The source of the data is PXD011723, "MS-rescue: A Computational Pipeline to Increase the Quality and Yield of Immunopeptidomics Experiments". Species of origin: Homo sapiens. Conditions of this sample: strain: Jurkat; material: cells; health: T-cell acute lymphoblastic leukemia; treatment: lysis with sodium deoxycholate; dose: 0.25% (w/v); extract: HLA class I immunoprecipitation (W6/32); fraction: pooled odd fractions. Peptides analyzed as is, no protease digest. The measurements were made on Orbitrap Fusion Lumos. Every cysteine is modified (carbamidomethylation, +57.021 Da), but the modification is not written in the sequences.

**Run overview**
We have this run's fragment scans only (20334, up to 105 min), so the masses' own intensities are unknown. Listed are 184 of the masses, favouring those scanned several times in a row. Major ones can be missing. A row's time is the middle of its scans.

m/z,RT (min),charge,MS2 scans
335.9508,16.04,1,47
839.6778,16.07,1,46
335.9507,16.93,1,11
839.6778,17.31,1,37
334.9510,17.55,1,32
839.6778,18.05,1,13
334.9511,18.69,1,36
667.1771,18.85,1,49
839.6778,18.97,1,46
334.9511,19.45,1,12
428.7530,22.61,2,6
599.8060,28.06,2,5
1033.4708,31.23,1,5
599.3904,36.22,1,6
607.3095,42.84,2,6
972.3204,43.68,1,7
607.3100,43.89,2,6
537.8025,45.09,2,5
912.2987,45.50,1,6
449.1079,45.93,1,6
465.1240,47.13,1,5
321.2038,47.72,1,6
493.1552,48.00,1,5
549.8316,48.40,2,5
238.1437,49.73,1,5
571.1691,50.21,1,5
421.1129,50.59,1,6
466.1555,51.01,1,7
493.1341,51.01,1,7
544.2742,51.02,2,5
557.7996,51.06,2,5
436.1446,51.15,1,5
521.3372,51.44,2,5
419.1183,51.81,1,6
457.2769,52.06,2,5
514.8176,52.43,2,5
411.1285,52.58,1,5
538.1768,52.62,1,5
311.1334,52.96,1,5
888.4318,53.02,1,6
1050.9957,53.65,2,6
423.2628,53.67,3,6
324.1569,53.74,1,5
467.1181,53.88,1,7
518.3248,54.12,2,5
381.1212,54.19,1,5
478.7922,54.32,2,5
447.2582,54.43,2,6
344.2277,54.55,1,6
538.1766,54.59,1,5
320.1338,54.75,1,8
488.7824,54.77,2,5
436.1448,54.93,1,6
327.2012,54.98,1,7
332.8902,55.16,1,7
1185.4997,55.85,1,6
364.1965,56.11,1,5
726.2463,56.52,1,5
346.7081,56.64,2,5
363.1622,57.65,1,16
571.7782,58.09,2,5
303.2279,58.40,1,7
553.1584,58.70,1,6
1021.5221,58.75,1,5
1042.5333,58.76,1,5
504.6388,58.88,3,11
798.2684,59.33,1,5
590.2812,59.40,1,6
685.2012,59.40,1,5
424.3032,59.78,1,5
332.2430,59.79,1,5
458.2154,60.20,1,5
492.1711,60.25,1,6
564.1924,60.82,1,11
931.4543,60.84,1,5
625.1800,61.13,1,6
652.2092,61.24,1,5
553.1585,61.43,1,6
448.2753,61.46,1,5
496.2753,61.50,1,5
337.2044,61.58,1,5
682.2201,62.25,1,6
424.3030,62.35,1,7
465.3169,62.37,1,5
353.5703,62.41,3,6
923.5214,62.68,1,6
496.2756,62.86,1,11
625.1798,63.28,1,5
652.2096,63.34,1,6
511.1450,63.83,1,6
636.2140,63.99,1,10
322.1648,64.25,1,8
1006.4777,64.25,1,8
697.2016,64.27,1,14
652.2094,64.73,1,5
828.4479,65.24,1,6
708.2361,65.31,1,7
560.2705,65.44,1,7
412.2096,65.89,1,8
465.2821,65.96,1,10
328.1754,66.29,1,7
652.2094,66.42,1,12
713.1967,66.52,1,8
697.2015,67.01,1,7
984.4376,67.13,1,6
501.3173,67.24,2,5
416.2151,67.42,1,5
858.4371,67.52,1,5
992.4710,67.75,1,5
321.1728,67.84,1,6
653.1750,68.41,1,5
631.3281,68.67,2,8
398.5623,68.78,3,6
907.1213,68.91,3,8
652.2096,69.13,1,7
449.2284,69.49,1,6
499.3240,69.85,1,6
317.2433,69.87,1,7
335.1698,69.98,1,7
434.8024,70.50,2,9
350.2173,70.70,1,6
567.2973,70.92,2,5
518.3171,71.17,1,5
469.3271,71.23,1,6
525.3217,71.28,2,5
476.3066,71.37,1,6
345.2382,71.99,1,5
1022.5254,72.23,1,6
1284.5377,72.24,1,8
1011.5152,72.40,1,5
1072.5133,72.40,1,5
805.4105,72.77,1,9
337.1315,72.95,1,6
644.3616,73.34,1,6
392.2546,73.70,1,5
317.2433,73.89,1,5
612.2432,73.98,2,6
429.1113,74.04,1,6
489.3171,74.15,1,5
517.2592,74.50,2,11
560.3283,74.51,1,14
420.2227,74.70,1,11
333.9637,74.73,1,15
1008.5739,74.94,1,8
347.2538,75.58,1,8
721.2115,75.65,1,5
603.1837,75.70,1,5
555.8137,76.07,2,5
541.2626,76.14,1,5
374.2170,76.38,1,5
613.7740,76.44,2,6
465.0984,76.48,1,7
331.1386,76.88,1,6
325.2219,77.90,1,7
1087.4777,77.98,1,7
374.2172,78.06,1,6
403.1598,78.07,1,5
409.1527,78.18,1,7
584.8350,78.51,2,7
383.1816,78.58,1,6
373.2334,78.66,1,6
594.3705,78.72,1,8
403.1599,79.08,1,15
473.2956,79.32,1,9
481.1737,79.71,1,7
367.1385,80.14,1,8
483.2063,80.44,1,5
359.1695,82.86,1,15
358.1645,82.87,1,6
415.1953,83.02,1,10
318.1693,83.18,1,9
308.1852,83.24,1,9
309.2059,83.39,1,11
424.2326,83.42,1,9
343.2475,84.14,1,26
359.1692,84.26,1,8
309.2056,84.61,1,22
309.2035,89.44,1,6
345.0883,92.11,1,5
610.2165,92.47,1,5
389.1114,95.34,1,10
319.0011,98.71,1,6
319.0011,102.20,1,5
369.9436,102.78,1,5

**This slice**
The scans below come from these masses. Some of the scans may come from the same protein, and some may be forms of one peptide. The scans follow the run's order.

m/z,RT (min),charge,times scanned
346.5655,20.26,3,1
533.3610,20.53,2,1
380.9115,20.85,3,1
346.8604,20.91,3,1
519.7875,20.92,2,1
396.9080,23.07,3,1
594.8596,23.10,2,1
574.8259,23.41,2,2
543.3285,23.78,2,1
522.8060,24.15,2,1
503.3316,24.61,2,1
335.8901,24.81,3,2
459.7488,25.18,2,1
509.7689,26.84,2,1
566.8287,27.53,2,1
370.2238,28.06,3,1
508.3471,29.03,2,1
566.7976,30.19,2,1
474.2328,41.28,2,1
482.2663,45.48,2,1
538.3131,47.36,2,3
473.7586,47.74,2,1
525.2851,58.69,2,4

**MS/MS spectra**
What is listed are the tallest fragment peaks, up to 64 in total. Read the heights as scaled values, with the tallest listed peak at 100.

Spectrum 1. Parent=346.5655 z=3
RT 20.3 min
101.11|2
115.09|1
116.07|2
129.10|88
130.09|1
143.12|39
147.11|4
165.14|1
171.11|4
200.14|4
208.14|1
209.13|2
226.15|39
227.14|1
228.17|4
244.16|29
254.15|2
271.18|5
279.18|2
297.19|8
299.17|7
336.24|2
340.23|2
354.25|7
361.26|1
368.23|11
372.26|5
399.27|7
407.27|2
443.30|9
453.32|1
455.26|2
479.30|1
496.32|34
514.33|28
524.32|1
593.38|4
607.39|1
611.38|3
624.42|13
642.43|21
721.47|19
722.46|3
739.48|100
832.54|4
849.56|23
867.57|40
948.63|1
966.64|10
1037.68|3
Proposed peptide: AVKPKAAKPK 0.99
From: Histone H1.2 (H1-2, P16403) (or a close relative)
Ion assignments: 101.11 [imm. K], 129.10 [y1-H2O+], 130.09 [y1-NH3+], 143.12 [a2+], 147.11 [y1+], 171.11 [b2+], 200.14 [internal KA], 226.15 [y2-H2O+], 227.14 [y2-NH3+], 228.17 [internal VK], 244.16 [y2+], 271.18 [internal KAA], 297.19 [internal PKA], 354.25 [y3-H2O+], 368.23 [internal PKAA], 372.26 [y3+], 399.27 [internal KAAK], 443.30 [y4+], 453.32 [internal VKPK], 496.32 [internal PKAAK], 514.33 [y5+], 593.38 [internal PKAAKP], 642.43 [y6+], 739.48 [y7+], 867.57 [y8+], 966.64 [y9+], 1037.68 [precursor+]

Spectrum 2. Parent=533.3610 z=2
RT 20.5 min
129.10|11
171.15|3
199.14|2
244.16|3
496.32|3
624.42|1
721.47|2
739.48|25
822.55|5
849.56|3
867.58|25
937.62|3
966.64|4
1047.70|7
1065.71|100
Proposed peptide: VVKPKKAAPK 0.90
From: Histone H1.2 (H1-2, P16403)
Ion assignments: 129.10 [y1-H2O+], 171.15 [a2+], 199.14 [b2+], 244.16 [y2+], 496.32 [internal PKKAA], 739.48 [y7+], 822.55 [b8+], 867.58 [y8+], 966.64 [y9+], 1065.71 [precursor+]

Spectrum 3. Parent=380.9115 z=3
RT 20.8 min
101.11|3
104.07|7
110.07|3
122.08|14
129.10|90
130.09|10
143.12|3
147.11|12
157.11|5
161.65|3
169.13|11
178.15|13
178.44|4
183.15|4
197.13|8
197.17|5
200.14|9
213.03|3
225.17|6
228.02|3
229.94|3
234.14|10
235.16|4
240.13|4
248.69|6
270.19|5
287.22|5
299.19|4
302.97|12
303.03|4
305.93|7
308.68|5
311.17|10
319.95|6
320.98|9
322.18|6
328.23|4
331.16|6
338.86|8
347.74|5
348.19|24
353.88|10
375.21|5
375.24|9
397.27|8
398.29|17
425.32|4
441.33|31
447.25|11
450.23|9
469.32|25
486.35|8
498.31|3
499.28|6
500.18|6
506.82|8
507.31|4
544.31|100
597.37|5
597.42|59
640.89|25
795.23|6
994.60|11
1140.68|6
Proposed peptide: RIKAKPVNSK 0.99
From: Fatty acid CoA ligase Acsl3 (ACSL3, O95573)
Ion assignments: 101.11 [imm. K], 129.10 [y1-H2O+], 130.09 [y1-NH3+], 147.11 [y1+], 169.13 [internal PV-CO], 197.13 [internal PV], 200.14 [internal KA], 234.14 [y2+], 235.16 [b4++], 270.19 [b2+], 311.17 [internal PVN], 328.23 [internal KAK], 331.16 [y3-NH3+], 347.74 [b6++], 348.19 [y3+], 375.24 [precursor-NH3+++], 397.27 [b7++], 398.29 [b3+], 441.33 [a4+], 447.25 [y4+], 469.32 [b4+], 544.31 [y5+], 597.42 [b5+]

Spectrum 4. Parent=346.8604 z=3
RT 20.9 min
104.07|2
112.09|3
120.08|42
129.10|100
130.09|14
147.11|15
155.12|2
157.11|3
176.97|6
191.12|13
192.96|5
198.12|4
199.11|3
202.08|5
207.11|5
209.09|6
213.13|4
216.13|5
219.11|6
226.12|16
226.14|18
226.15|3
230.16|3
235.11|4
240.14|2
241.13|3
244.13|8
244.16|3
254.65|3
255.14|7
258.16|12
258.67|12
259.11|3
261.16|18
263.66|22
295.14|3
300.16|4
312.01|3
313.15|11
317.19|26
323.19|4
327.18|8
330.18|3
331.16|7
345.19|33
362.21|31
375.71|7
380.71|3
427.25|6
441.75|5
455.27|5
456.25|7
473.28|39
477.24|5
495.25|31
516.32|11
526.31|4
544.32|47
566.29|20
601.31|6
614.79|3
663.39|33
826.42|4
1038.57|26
Proposed peptide: RTSKAFSNK 0.99
From: Exportin-T (XPOT, O43592)
Ion assignments: 112.09 [imm. R-NH3], 120.08 [imm. F], 129.10 [y1-H2O+], 130.09 [y1-NH3+], 147.11 [y1+], 191.12 [internal AF-CO], 198.12 [internal SK-H2O], 202.08 [internal SN], 207.11 [internal FS-CO], 216.13 [internal SK], 219.11 [internal AF], 230.16 [a2+], 235.11 [internal FS], 240.14 [b2-H2O+], 241.13 [b2-NH3+], 244.13 [y2-NH3+], 258.16 [b2+], 261.16 [y2+], 263.66 [b5-H2O++], 317.19 [a3+], 327.18 [b3-H2O+], 330.18 [y3-H2O+], 331.16 [y3-NH3+], 345.19 [b3+], 380.71 [b7-H2O++], 455.27 [b4-H2O+], 456.25 [b4-NH3+], 473.28 [b4+], 477.24 [y4-H2O+], 495.25 [y4+], 516.32 [a5+], 526.31 [b5-H2O+], 544.32 [b5+], 566.29 [y5+]

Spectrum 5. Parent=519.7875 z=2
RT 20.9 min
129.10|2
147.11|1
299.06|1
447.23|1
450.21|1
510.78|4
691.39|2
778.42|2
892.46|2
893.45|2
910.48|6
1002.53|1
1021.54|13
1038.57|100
Proposed peptide: RTSKAFSNK 0.90
From: Exportin-T (XPOT, O43592)
Ion assignments: 129.10 [y1-H2O+], 147.11 [y1+], 510.78 [precursor-H2O++], 691.39 [b6+], 778.42 [b7+], 892.46 [b8+], 1038.57 [precursor+]

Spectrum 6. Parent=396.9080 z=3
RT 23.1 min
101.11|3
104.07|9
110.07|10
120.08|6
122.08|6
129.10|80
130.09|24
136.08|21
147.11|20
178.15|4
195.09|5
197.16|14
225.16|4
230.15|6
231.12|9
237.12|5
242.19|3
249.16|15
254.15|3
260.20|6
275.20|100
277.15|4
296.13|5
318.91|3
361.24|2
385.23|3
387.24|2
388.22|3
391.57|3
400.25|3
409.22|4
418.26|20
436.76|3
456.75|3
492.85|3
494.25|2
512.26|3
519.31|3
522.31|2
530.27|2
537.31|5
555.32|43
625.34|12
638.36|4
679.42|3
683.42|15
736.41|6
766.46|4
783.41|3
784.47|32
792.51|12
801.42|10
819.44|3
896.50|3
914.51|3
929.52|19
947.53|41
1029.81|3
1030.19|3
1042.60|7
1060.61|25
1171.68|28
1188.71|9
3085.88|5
Proposed peptide: KLYTKHGTLK 0.99
From: BOS complex subunit NOMO1 (NOMO1, Q15155) (or a close relative)
Ion assignments: 101.11 [a1+], 110.07 [imm. H], 129.10 [y1-H2O+], 130.09 [y1-NH3+], 136.08 [imm. Y], 147.11 [y1+], 195.09 [internal HG], 225.16 [b2-NH3+], 230.15 [internal TK], 242.19 [b2+], 249.16 [internal LY-CO], 260.20 [y2+], 277.15 [internal LY], 296.13 [internal HGT], 361.24 [y3+], 387.24 [b3-H2O+], 388.22 [b3-NH3+], 400.25 [y4-H2O+], 409.22 [internal HGTL], 418.26 [y4+], 456.75 [b8-NH3++], 530.27 [internal YTKH], 537.31 [y5-H2O+], 555.32 [y5+], 683.42 [y6+], 766.46 [y7-H2O+], 784.47 [y7+], 929.52 [b8+], 947.53 [y8+], 1042.60 [b9+], 1060.61 [y9+], 1188.71 [precursor+]

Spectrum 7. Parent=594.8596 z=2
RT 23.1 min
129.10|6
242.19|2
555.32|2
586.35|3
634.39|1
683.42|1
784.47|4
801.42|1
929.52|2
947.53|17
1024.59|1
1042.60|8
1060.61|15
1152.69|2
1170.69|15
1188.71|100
The same neutral mass as scan 6, in a different charge state and at about the same time. Recurring here: scan 6's b2+, b8+, b9+, y5+, y6+, y7+, y8+ and y9+.
Proposed peptide: KLYTKHGTLK 0.99
From: BOS complex subunit NOMO1 (NOMO1, Q15155) (or a close relative)
Ion assignments: 129.10 [y1-H2O+], 242.19 [b2+], 555.32 [y5+], 586.35 [precursor-NH3++], 634.39 [b5+], 683.42 [y6+], 784.47 [y7+], 929.52 [b8+], 947.53 [y8+], 1024.59 [b9-H2O+], 1042.60 [b9+], 1060.61 [y9+], 1188.71 [precursor+]

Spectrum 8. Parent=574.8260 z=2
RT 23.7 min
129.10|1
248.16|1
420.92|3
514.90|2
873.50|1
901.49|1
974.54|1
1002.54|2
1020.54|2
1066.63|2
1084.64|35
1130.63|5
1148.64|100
Proposed peptide: RLNEKM[Oxidation]ITK 0.90
From: Ankyrin repeat domain-containing protein 18A (ANKRD18A, Q8IVF6)
Ion assignments: 129.10 [y1-H2O+], 248.16 [y2+], 873.50 [a7+], 901.49 [b7+], 974.54 [y8-H2O+], 1002.54 [b8+], 1148.64 [precursor+]

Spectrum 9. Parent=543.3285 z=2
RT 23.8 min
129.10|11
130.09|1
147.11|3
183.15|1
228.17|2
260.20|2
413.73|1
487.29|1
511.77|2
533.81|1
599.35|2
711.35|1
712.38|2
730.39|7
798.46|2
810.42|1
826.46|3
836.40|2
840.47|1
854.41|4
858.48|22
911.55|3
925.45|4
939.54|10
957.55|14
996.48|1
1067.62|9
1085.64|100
Proposed peptide: KVKMTTHLK 0.99
From: Small ubiquitin-related modifier 1 (SUMO1, P63165)
Ion assignments: 129.10 [y1-H2O+], 130.09 [y1-NH3+], 147.11 [y1+], 228.17 [b2+], 260.20 [y2+], 413.73 [b7++], 599.35 [y5+], 712.38 [y6-H2O+], 730.39 [y6+], 798.46 [a7+], 826.46 [b7+], 840.47 [y7-H2O+], 858.48 [y7+], 911.55 [a8+], 939.54 [b8+], 957.55 [y8+], 1085.64 [precursor+]

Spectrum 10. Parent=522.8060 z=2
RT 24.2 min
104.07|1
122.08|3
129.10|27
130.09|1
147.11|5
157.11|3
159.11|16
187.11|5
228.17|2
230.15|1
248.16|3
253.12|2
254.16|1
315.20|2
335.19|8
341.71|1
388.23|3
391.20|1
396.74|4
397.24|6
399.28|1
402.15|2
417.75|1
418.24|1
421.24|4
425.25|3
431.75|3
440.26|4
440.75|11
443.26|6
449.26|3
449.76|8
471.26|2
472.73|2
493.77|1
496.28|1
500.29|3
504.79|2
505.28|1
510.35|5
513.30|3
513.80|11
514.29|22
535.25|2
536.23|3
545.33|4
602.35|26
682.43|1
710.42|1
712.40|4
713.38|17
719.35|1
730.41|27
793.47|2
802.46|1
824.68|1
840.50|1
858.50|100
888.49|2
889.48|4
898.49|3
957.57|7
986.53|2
Proposed peptide: SVKQGPISTK 0.99
From: F-BAR domain only protein 1 (FCHO1, O14526)
Ion assignments: 129.10 [y1-H2O+], 130.09 [y1-NH3+], 147.11 [y1+], 159.11 [a2+], 187.11 [b2+], 228.17 [internal VK], 230.15 [y2-H2O+], 248.16 [y2+], 315.20 [b3+], 335.19 [y3+], 421.24 [y8-NH3++], 425.25 [b4-H2O+], 443.26 [b4+], 513.80 [precursor-H2O++], 514.29 [precursor-NH3++], 545.33 [y5+], 602.35 [y6+], 682.43 [a7+], 710.42 [b7+], 712.40 [y7-H2O+], 713.38 [y7-NH3+], 730.41 [y7+], 840.50 [y8-H2O+], 858.50 [y8+], 898.49 [b9+], 957.57 [y9+]

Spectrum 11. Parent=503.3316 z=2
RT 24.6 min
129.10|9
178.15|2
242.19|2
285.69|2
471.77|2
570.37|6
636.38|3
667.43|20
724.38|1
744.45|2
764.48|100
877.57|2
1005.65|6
Proposed peptide: KLPPPVARK 0.99
From: Adenomatous polyposis coli protein (APC, P25054)
Ion assignments: 129.10 [y1-H2O+], 242.19 [b2+], 285.69 [y5++], 570.37 [y5+], 667.43 [y6+], 764.48 [y7+], 877.57 [y8+], 1005.65 [precursor+]

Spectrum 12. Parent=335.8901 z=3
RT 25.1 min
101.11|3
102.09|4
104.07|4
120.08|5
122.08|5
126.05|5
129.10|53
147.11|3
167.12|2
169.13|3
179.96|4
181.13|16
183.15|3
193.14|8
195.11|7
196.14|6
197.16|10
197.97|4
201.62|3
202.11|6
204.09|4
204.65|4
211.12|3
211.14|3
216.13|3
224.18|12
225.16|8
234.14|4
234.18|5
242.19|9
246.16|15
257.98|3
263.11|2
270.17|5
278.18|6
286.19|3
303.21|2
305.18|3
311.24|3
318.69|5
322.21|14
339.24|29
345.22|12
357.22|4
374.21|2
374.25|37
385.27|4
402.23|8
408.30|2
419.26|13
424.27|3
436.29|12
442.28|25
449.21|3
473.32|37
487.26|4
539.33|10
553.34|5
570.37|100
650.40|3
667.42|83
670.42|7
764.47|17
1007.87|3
Same neutral mass as scan 11, at another charge. Shared peaks include that scan's b2+, y5+, y6+ and y7+.
Proposed peptide: KLPPPVARK 0.99
From: Adenomatous polyposis coli protein (APC, P25054)
Ion assignments: 101.11 [a1+], 129.10 [y1-H2O+], 147.11 [y1+], 167.12 [internal PP-CO], 183.15 [internal LP-CO], 195.11 [internal PP], 211.14 [internal LP], 224.18 [b2-H2O+], 225.16 [b2-NH3+], 242.19 [b2+], 286.19 [y2-NH3+], 303.21 [y2+], 311.24 [a3+], 322.21 [b3-NH3+], 339.24 [b3+], 357.22 [y3-NH3+], 374.25 [y3+], 408.30 [a4+], 419.26 [b4-NH3+], 424.27 [internal PVAR], 436.29 [b4+], 473.32 [y4+], 553.34 [y5-NH3+], 570.37 [y5+], 650.40 [y6-NH3+], 667.42 [y6+], 764.47 [y7+]

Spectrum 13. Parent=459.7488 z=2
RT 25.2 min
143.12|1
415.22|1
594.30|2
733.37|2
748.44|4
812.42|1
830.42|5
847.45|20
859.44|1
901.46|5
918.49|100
Proposed peptide: APRFGGSRA 0.90
From: Probable ATP-dependent RNA helicase DDX5 (DDX5, P17844)
Ion assignments: 415.22 [b8++], 594.30 [y6+], 733.37 [y7-NH3+], 812.42 [b8-NH3+], 830.42 [y8-NH3+], 847.45 [y8+], 918.49 [precursor+]

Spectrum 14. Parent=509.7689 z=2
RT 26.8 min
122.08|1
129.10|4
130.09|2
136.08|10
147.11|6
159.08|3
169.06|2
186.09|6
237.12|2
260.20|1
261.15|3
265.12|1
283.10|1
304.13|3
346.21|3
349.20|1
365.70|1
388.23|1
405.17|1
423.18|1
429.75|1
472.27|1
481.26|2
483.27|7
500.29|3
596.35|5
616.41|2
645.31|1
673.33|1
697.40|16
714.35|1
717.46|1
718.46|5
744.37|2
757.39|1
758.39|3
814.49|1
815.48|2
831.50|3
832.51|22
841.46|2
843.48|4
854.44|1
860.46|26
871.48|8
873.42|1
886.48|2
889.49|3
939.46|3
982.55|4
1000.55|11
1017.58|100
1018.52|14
Proposed peptide: GTYTIHAQK 0.99
From: BOS complex subunit NOMO1 (NOMO1, Q15155) (or a close relative)
Ion assignments: 129.10 [y1-H2O+], 130.09 [y1-NH3+], 136.08 [imm. Y], 147.11 [y1+], 159.08 [b2+], 304.13 [b3-H2O+], 346.21 [y3+], 349.20 [y6++], 405.17 [b4-H2O+], 423.18 [b4+], 481.26 [y8++], 483.27 [y4+], 596.35 [y5+], 673.33 [b6+], 697.40 [y6+], 744.37 [b7+], 860.46 [y7+]

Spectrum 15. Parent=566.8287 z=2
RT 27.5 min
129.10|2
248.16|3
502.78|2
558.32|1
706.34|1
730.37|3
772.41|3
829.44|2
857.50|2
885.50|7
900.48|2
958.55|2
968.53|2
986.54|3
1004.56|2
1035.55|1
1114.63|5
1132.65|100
Relative to scan 8, this peptide measures about 15.99 Da lighter. Recurring here: that scan's y2+. Moved by the same mass: scan 8's b7+ to 885.50, b8+ to 986.54.
Proposed peptide: RLNEKMITK 0.90
From: Ankyrin repeat domain-containing protein 18A (ANKRD18A, Q8IVF6)
Ion assignments: 129.10 [y1-H2O+], 248.16 [y2+], 558.32 [precursor-NH3++], 772.41 [b6+], 857.50 [a7+], 885.50 [b7+], 958.55 [y8-H2O+], 968.53 [b8-H2O+], 986.54 [b8+], 1132.65 [precursor+]

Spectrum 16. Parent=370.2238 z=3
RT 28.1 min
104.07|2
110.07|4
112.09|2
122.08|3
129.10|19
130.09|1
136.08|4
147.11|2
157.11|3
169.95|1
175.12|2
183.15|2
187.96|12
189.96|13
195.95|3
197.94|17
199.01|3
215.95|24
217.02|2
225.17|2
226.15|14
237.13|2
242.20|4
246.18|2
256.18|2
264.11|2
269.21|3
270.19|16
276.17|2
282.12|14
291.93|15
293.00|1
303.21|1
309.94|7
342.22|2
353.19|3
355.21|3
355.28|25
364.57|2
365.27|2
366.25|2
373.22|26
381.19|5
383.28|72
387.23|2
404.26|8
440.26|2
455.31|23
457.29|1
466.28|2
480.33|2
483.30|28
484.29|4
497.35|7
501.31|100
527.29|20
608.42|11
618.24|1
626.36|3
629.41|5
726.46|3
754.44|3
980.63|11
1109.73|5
Proposed peptide: RVNLVSGHVK 0.90
From: DDB1- and CUL4-associated factor 7 (DCAF7, P61962)
Ion assignments: 110.07 [imm. H], 112.09 [imm. R-NH3], 129.10 [y1-H2O+], 130.09 [y1-NH3+], 147.11 [y1+], 246.18 [y2+], 256.18 [b2+], 342.22 [a3+], 353.19 [b3-NH3+], 440.26 [y4+], 455.31 [a4+], 466.28 [b4-NH3+], 483.30 [b4+], 527.29 [y5+], 626.36 [y6+]
Looks chimeric with: RILPKPTRK, 3+, precursor 370.25. Ions: 270.19 [b2+], 303.21 [y2+], 383.28 [b3+], 404.26 [y3+], 480.33 [b4+], 501.31 [y4+], 608.42 [b5+], 629.41 [y5+], 726.46 [y6+]

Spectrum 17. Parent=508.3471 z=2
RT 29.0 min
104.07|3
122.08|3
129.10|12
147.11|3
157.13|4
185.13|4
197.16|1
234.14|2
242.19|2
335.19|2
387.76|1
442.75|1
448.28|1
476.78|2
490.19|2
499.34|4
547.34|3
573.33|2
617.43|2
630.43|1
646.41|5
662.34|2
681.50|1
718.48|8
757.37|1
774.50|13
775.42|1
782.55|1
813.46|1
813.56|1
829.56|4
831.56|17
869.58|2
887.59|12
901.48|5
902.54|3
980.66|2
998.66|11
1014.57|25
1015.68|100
Proposed peptide: KLKVVITSK 0.99
From: 1,4-alpha-glucan-branching enzyme (GBE1, Q04446)
Ion assignments: 129.10 [y1-H2O+], 147.11 [y1+], 234.14 [y2+], 242.19 [b2+], 335.19 [y3+], 387.76 [y7++], 448.28 [y4+], 499.34 [precursor-H2O++], 547.34 [y5+], 646.41 [y6+], 681.50 [b6+], 774.50 [y7+], 782.55 [b7+], 869.58 [b8+], 887.59 [y8+], 1015.68 [precursor+]

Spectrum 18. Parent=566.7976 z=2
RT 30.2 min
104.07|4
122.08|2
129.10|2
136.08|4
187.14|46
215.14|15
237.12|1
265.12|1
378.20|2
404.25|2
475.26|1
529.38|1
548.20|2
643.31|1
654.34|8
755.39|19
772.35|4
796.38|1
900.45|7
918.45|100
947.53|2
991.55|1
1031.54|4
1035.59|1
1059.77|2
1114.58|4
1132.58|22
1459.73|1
Proposed peptide: TIYTSYKEK 0.99
From: Signal peptidase complex subunit 2 (SPCS2, Q15005)
Ion assignments: 129.10 [y1-H2O+], 136.08 [imm. Y], 187.14 [a2+], 215.14 [b2+], 237.12 [internal YT-CO], 265.12 [internal YT], 378.20 [b3+], 404.25 [y3+], 654.34 [y5+], 755.39 [y6+], 900.45 [y7-H2O+], 918.45 [y7+], 1031.54 [y8+], 1132.58 [precursor+]

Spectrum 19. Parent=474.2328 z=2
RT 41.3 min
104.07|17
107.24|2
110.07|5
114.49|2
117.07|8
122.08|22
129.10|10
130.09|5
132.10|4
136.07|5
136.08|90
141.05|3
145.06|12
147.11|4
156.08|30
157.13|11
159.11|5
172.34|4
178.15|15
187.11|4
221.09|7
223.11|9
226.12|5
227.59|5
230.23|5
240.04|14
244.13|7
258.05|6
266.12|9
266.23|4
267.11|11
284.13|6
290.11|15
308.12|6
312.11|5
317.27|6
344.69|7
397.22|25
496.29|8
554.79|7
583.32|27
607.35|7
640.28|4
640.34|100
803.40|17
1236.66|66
Proposed peptide: GSYGSVLQH 0.99
From: Zinc finger and BTB domain-containing protein 34 (ZBTB34, Q8NCN2)
Ion assignments: 110.07 [imm. H], 117.07 [a2+], 136.08 [imm. Y], 145.06 [b2+], 156.08 [y1+], 159.11 [internal SV-CO], 187.11 [internal SV], 221.09 [internal YG], 226.12 [internal GSV-H2O], 244.13 [internal GSV], 266.12 [y2-H2O+], 267.11 [y2-NH3+], 284.13 [y2+], 290.11 [b3-H2O+], 308.12 [b3+], 397.22 [y3+], 496.29 [y4+], 583.32 [y5+], 640.34 [y6+], 803.40 [y7+]

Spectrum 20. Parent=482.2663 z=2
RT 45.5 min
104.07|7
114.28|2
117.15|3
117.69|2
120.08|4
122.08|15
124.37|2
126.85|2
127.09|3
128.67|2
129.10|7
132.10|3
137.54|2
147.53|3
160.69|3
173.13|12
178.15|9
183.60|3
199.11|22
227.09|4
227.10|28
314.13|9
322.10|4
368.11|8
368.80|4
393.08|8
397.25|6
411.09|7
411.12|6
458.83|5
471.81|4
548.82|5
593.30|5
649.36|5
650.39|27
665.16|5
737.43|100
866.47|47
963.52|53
Proposed peptide: PESPRPPAL 0.98
From: HCLS1-associated protein X-1 (HAX1, O00165)
Ion assignments: 132.10 [y1+], 199.11 [a2+], 227.10 [b2+], 314.13 [b3+], 397.25 [y4+], 650.39 [y6+], 737.43 [y7+], 866.47 [y8+], 963.52 [precursor+]

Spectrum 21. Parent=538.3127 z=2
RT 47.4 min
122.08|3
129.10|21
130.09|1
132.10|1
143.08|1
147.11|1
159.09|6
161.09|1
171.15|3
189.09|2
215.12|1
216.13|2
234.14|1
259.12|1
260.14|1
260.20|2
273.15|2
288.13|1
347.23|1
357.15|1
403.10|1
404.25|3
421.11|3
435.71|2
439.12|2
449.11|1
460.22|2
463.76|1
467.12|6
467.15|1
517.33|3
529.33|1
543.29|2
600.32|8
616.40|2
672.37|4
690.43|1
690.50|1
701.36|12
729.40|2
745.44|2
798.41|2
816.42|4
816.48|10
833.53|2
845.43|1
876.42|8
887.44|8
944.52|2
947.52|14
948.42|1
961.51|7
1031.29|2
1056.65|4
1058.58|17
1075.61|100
Proposed peptide: KMAEVIGSKL 0.99
From: Midasin (MDN1, Q9NU22)
Ion assignments: 132.10 [y1+], 260.14 [b2+], 260.20 [y2+], 347.23 [y3+], 404.25 [y4+], 460.22 [b4+], 463.76 [b9-H2O++], 517.33 [y5+], 616.40 [y6+], 672.37 [b6+], 729.40 [b7+], 745.44 [y7+], 798.41 [b8-H2O+], 816.42 [b8+], 816.48 [y8+], 944.52 [b9+], 947.52 [y9+]

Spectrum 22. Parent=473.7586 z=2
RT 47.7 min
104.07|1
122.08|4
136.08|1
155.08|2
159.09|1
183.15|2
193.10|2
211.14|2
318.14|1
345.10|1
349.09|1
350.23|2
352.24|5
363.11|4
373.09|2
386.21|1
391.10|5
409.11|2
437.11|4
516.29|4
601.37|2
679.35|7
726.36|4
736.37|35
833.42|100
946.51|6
Proposed peptide: LPGYGRNGL 0.99
From: Actin-binding LIM protein 1 (ABLIM1, O14639)
Ion assignments: 136.08 [imm. Y], 155.08 [internal PG], 183.15 [a2+], 211.14 [b2+], 318.14 [internal PGY], 516.29 [y5+], 679.35 [y6+], 736.37 [y7+], 833.42 [y8+], 946.51 [precursor+]

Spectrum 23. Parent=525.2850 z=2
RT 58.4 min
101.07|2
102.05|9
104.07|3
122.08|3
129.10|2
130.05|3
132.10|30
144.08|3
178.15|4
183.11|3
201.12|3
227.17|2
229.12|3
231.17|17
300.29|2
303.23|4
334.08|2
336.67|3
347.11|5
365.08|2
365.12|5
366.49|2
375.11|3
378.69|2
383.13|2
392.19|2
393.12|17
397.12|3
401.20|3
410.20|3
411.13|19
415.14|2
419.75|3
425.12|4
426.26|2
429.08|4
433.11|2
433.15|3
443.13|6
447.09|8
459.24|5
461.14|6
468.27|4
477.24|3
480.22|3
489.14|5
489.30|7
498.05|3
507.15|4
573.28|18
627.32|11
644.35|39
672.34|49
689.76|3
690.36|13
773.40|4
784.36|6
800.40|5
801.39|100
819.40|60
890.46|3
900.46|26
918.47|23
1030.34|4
Proposed peptide: no reliable match

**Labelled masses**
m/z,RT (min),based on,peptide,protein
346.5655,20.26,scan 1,AVKPKAAKPK,H1-2 (or a close relative)
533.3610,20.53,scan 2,VVKPKKAAPK,H1-2
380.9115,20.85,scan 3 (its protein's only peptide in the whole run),RIKAKPVNSK,ACSL3 (rests on one peptide)
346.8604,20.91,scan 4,RTSKAFSNK,XPOT
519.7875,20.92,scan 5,RTSKAFSNK,XPOT
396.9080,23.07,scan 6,KLYTKHGTLK,NOMO1 (or a close relative)
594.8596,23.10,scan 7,KLYTKHGTLK,NOMO1 (or a close relative)
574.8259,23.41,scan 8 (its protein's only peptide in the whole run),RLNEKM[Oxidation]ITK,ANKRD18A (rests on one peptide)
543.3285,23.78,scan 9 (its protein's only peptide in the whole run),KVKMTTHLK,SUMO1 (rests on one peptide)
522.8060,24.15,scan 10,SVKQGPISTK,FCHO1
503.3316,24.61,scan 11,KLPPPVARK,APC
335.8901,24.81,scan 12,KLPPPVARK,APC
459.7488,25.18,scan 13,APRFGGSRA,DDX5
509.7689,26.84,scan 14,GTYTIHAQK,NOMO1 (or a close relative)
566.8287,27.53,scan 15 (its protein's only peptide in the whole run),RLNEKMITK,ANKRD18A (rests on one peptide)
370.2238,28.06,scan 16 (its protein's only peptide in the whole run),RVNLVSGHVK,DCAF7 (rests on one peptide)
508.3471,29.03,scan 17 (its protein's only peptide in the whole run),KLKVVITSK,GBE1 (rests on one peptide)
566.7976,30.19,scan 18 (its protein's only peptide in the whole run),TIYTSYKEK,SPCS2 (rests on one peptide)
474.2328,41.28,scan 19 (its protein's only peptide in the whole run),GSYGSVLQH,ZBTB34 (rests on one peptide)
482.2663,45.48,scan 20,PESPRPPAL,HAX1
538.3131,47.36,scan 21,KMAEVIGSKL,MDN1
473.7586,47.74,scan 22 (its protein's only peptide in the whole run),LPGYGRNGL,ABLIM1 (rests on one peptide)
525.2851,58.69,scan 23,unknown,-

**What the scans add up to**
- Scans 1 and 2: 2 peptides of Histone H1.2 (H1-2, P16403). These scans cover residues 192-211 of its 213 residues. 1 of the peptides could also come from a close relative.
- Scans 6, 7 and 14: 2 peptides of BOS complex subunit NOMO1 (NOMO1, Q15155). These scans cover residues 57-66 and 373-381 of its 1222 residues. Each could also come from a close relative.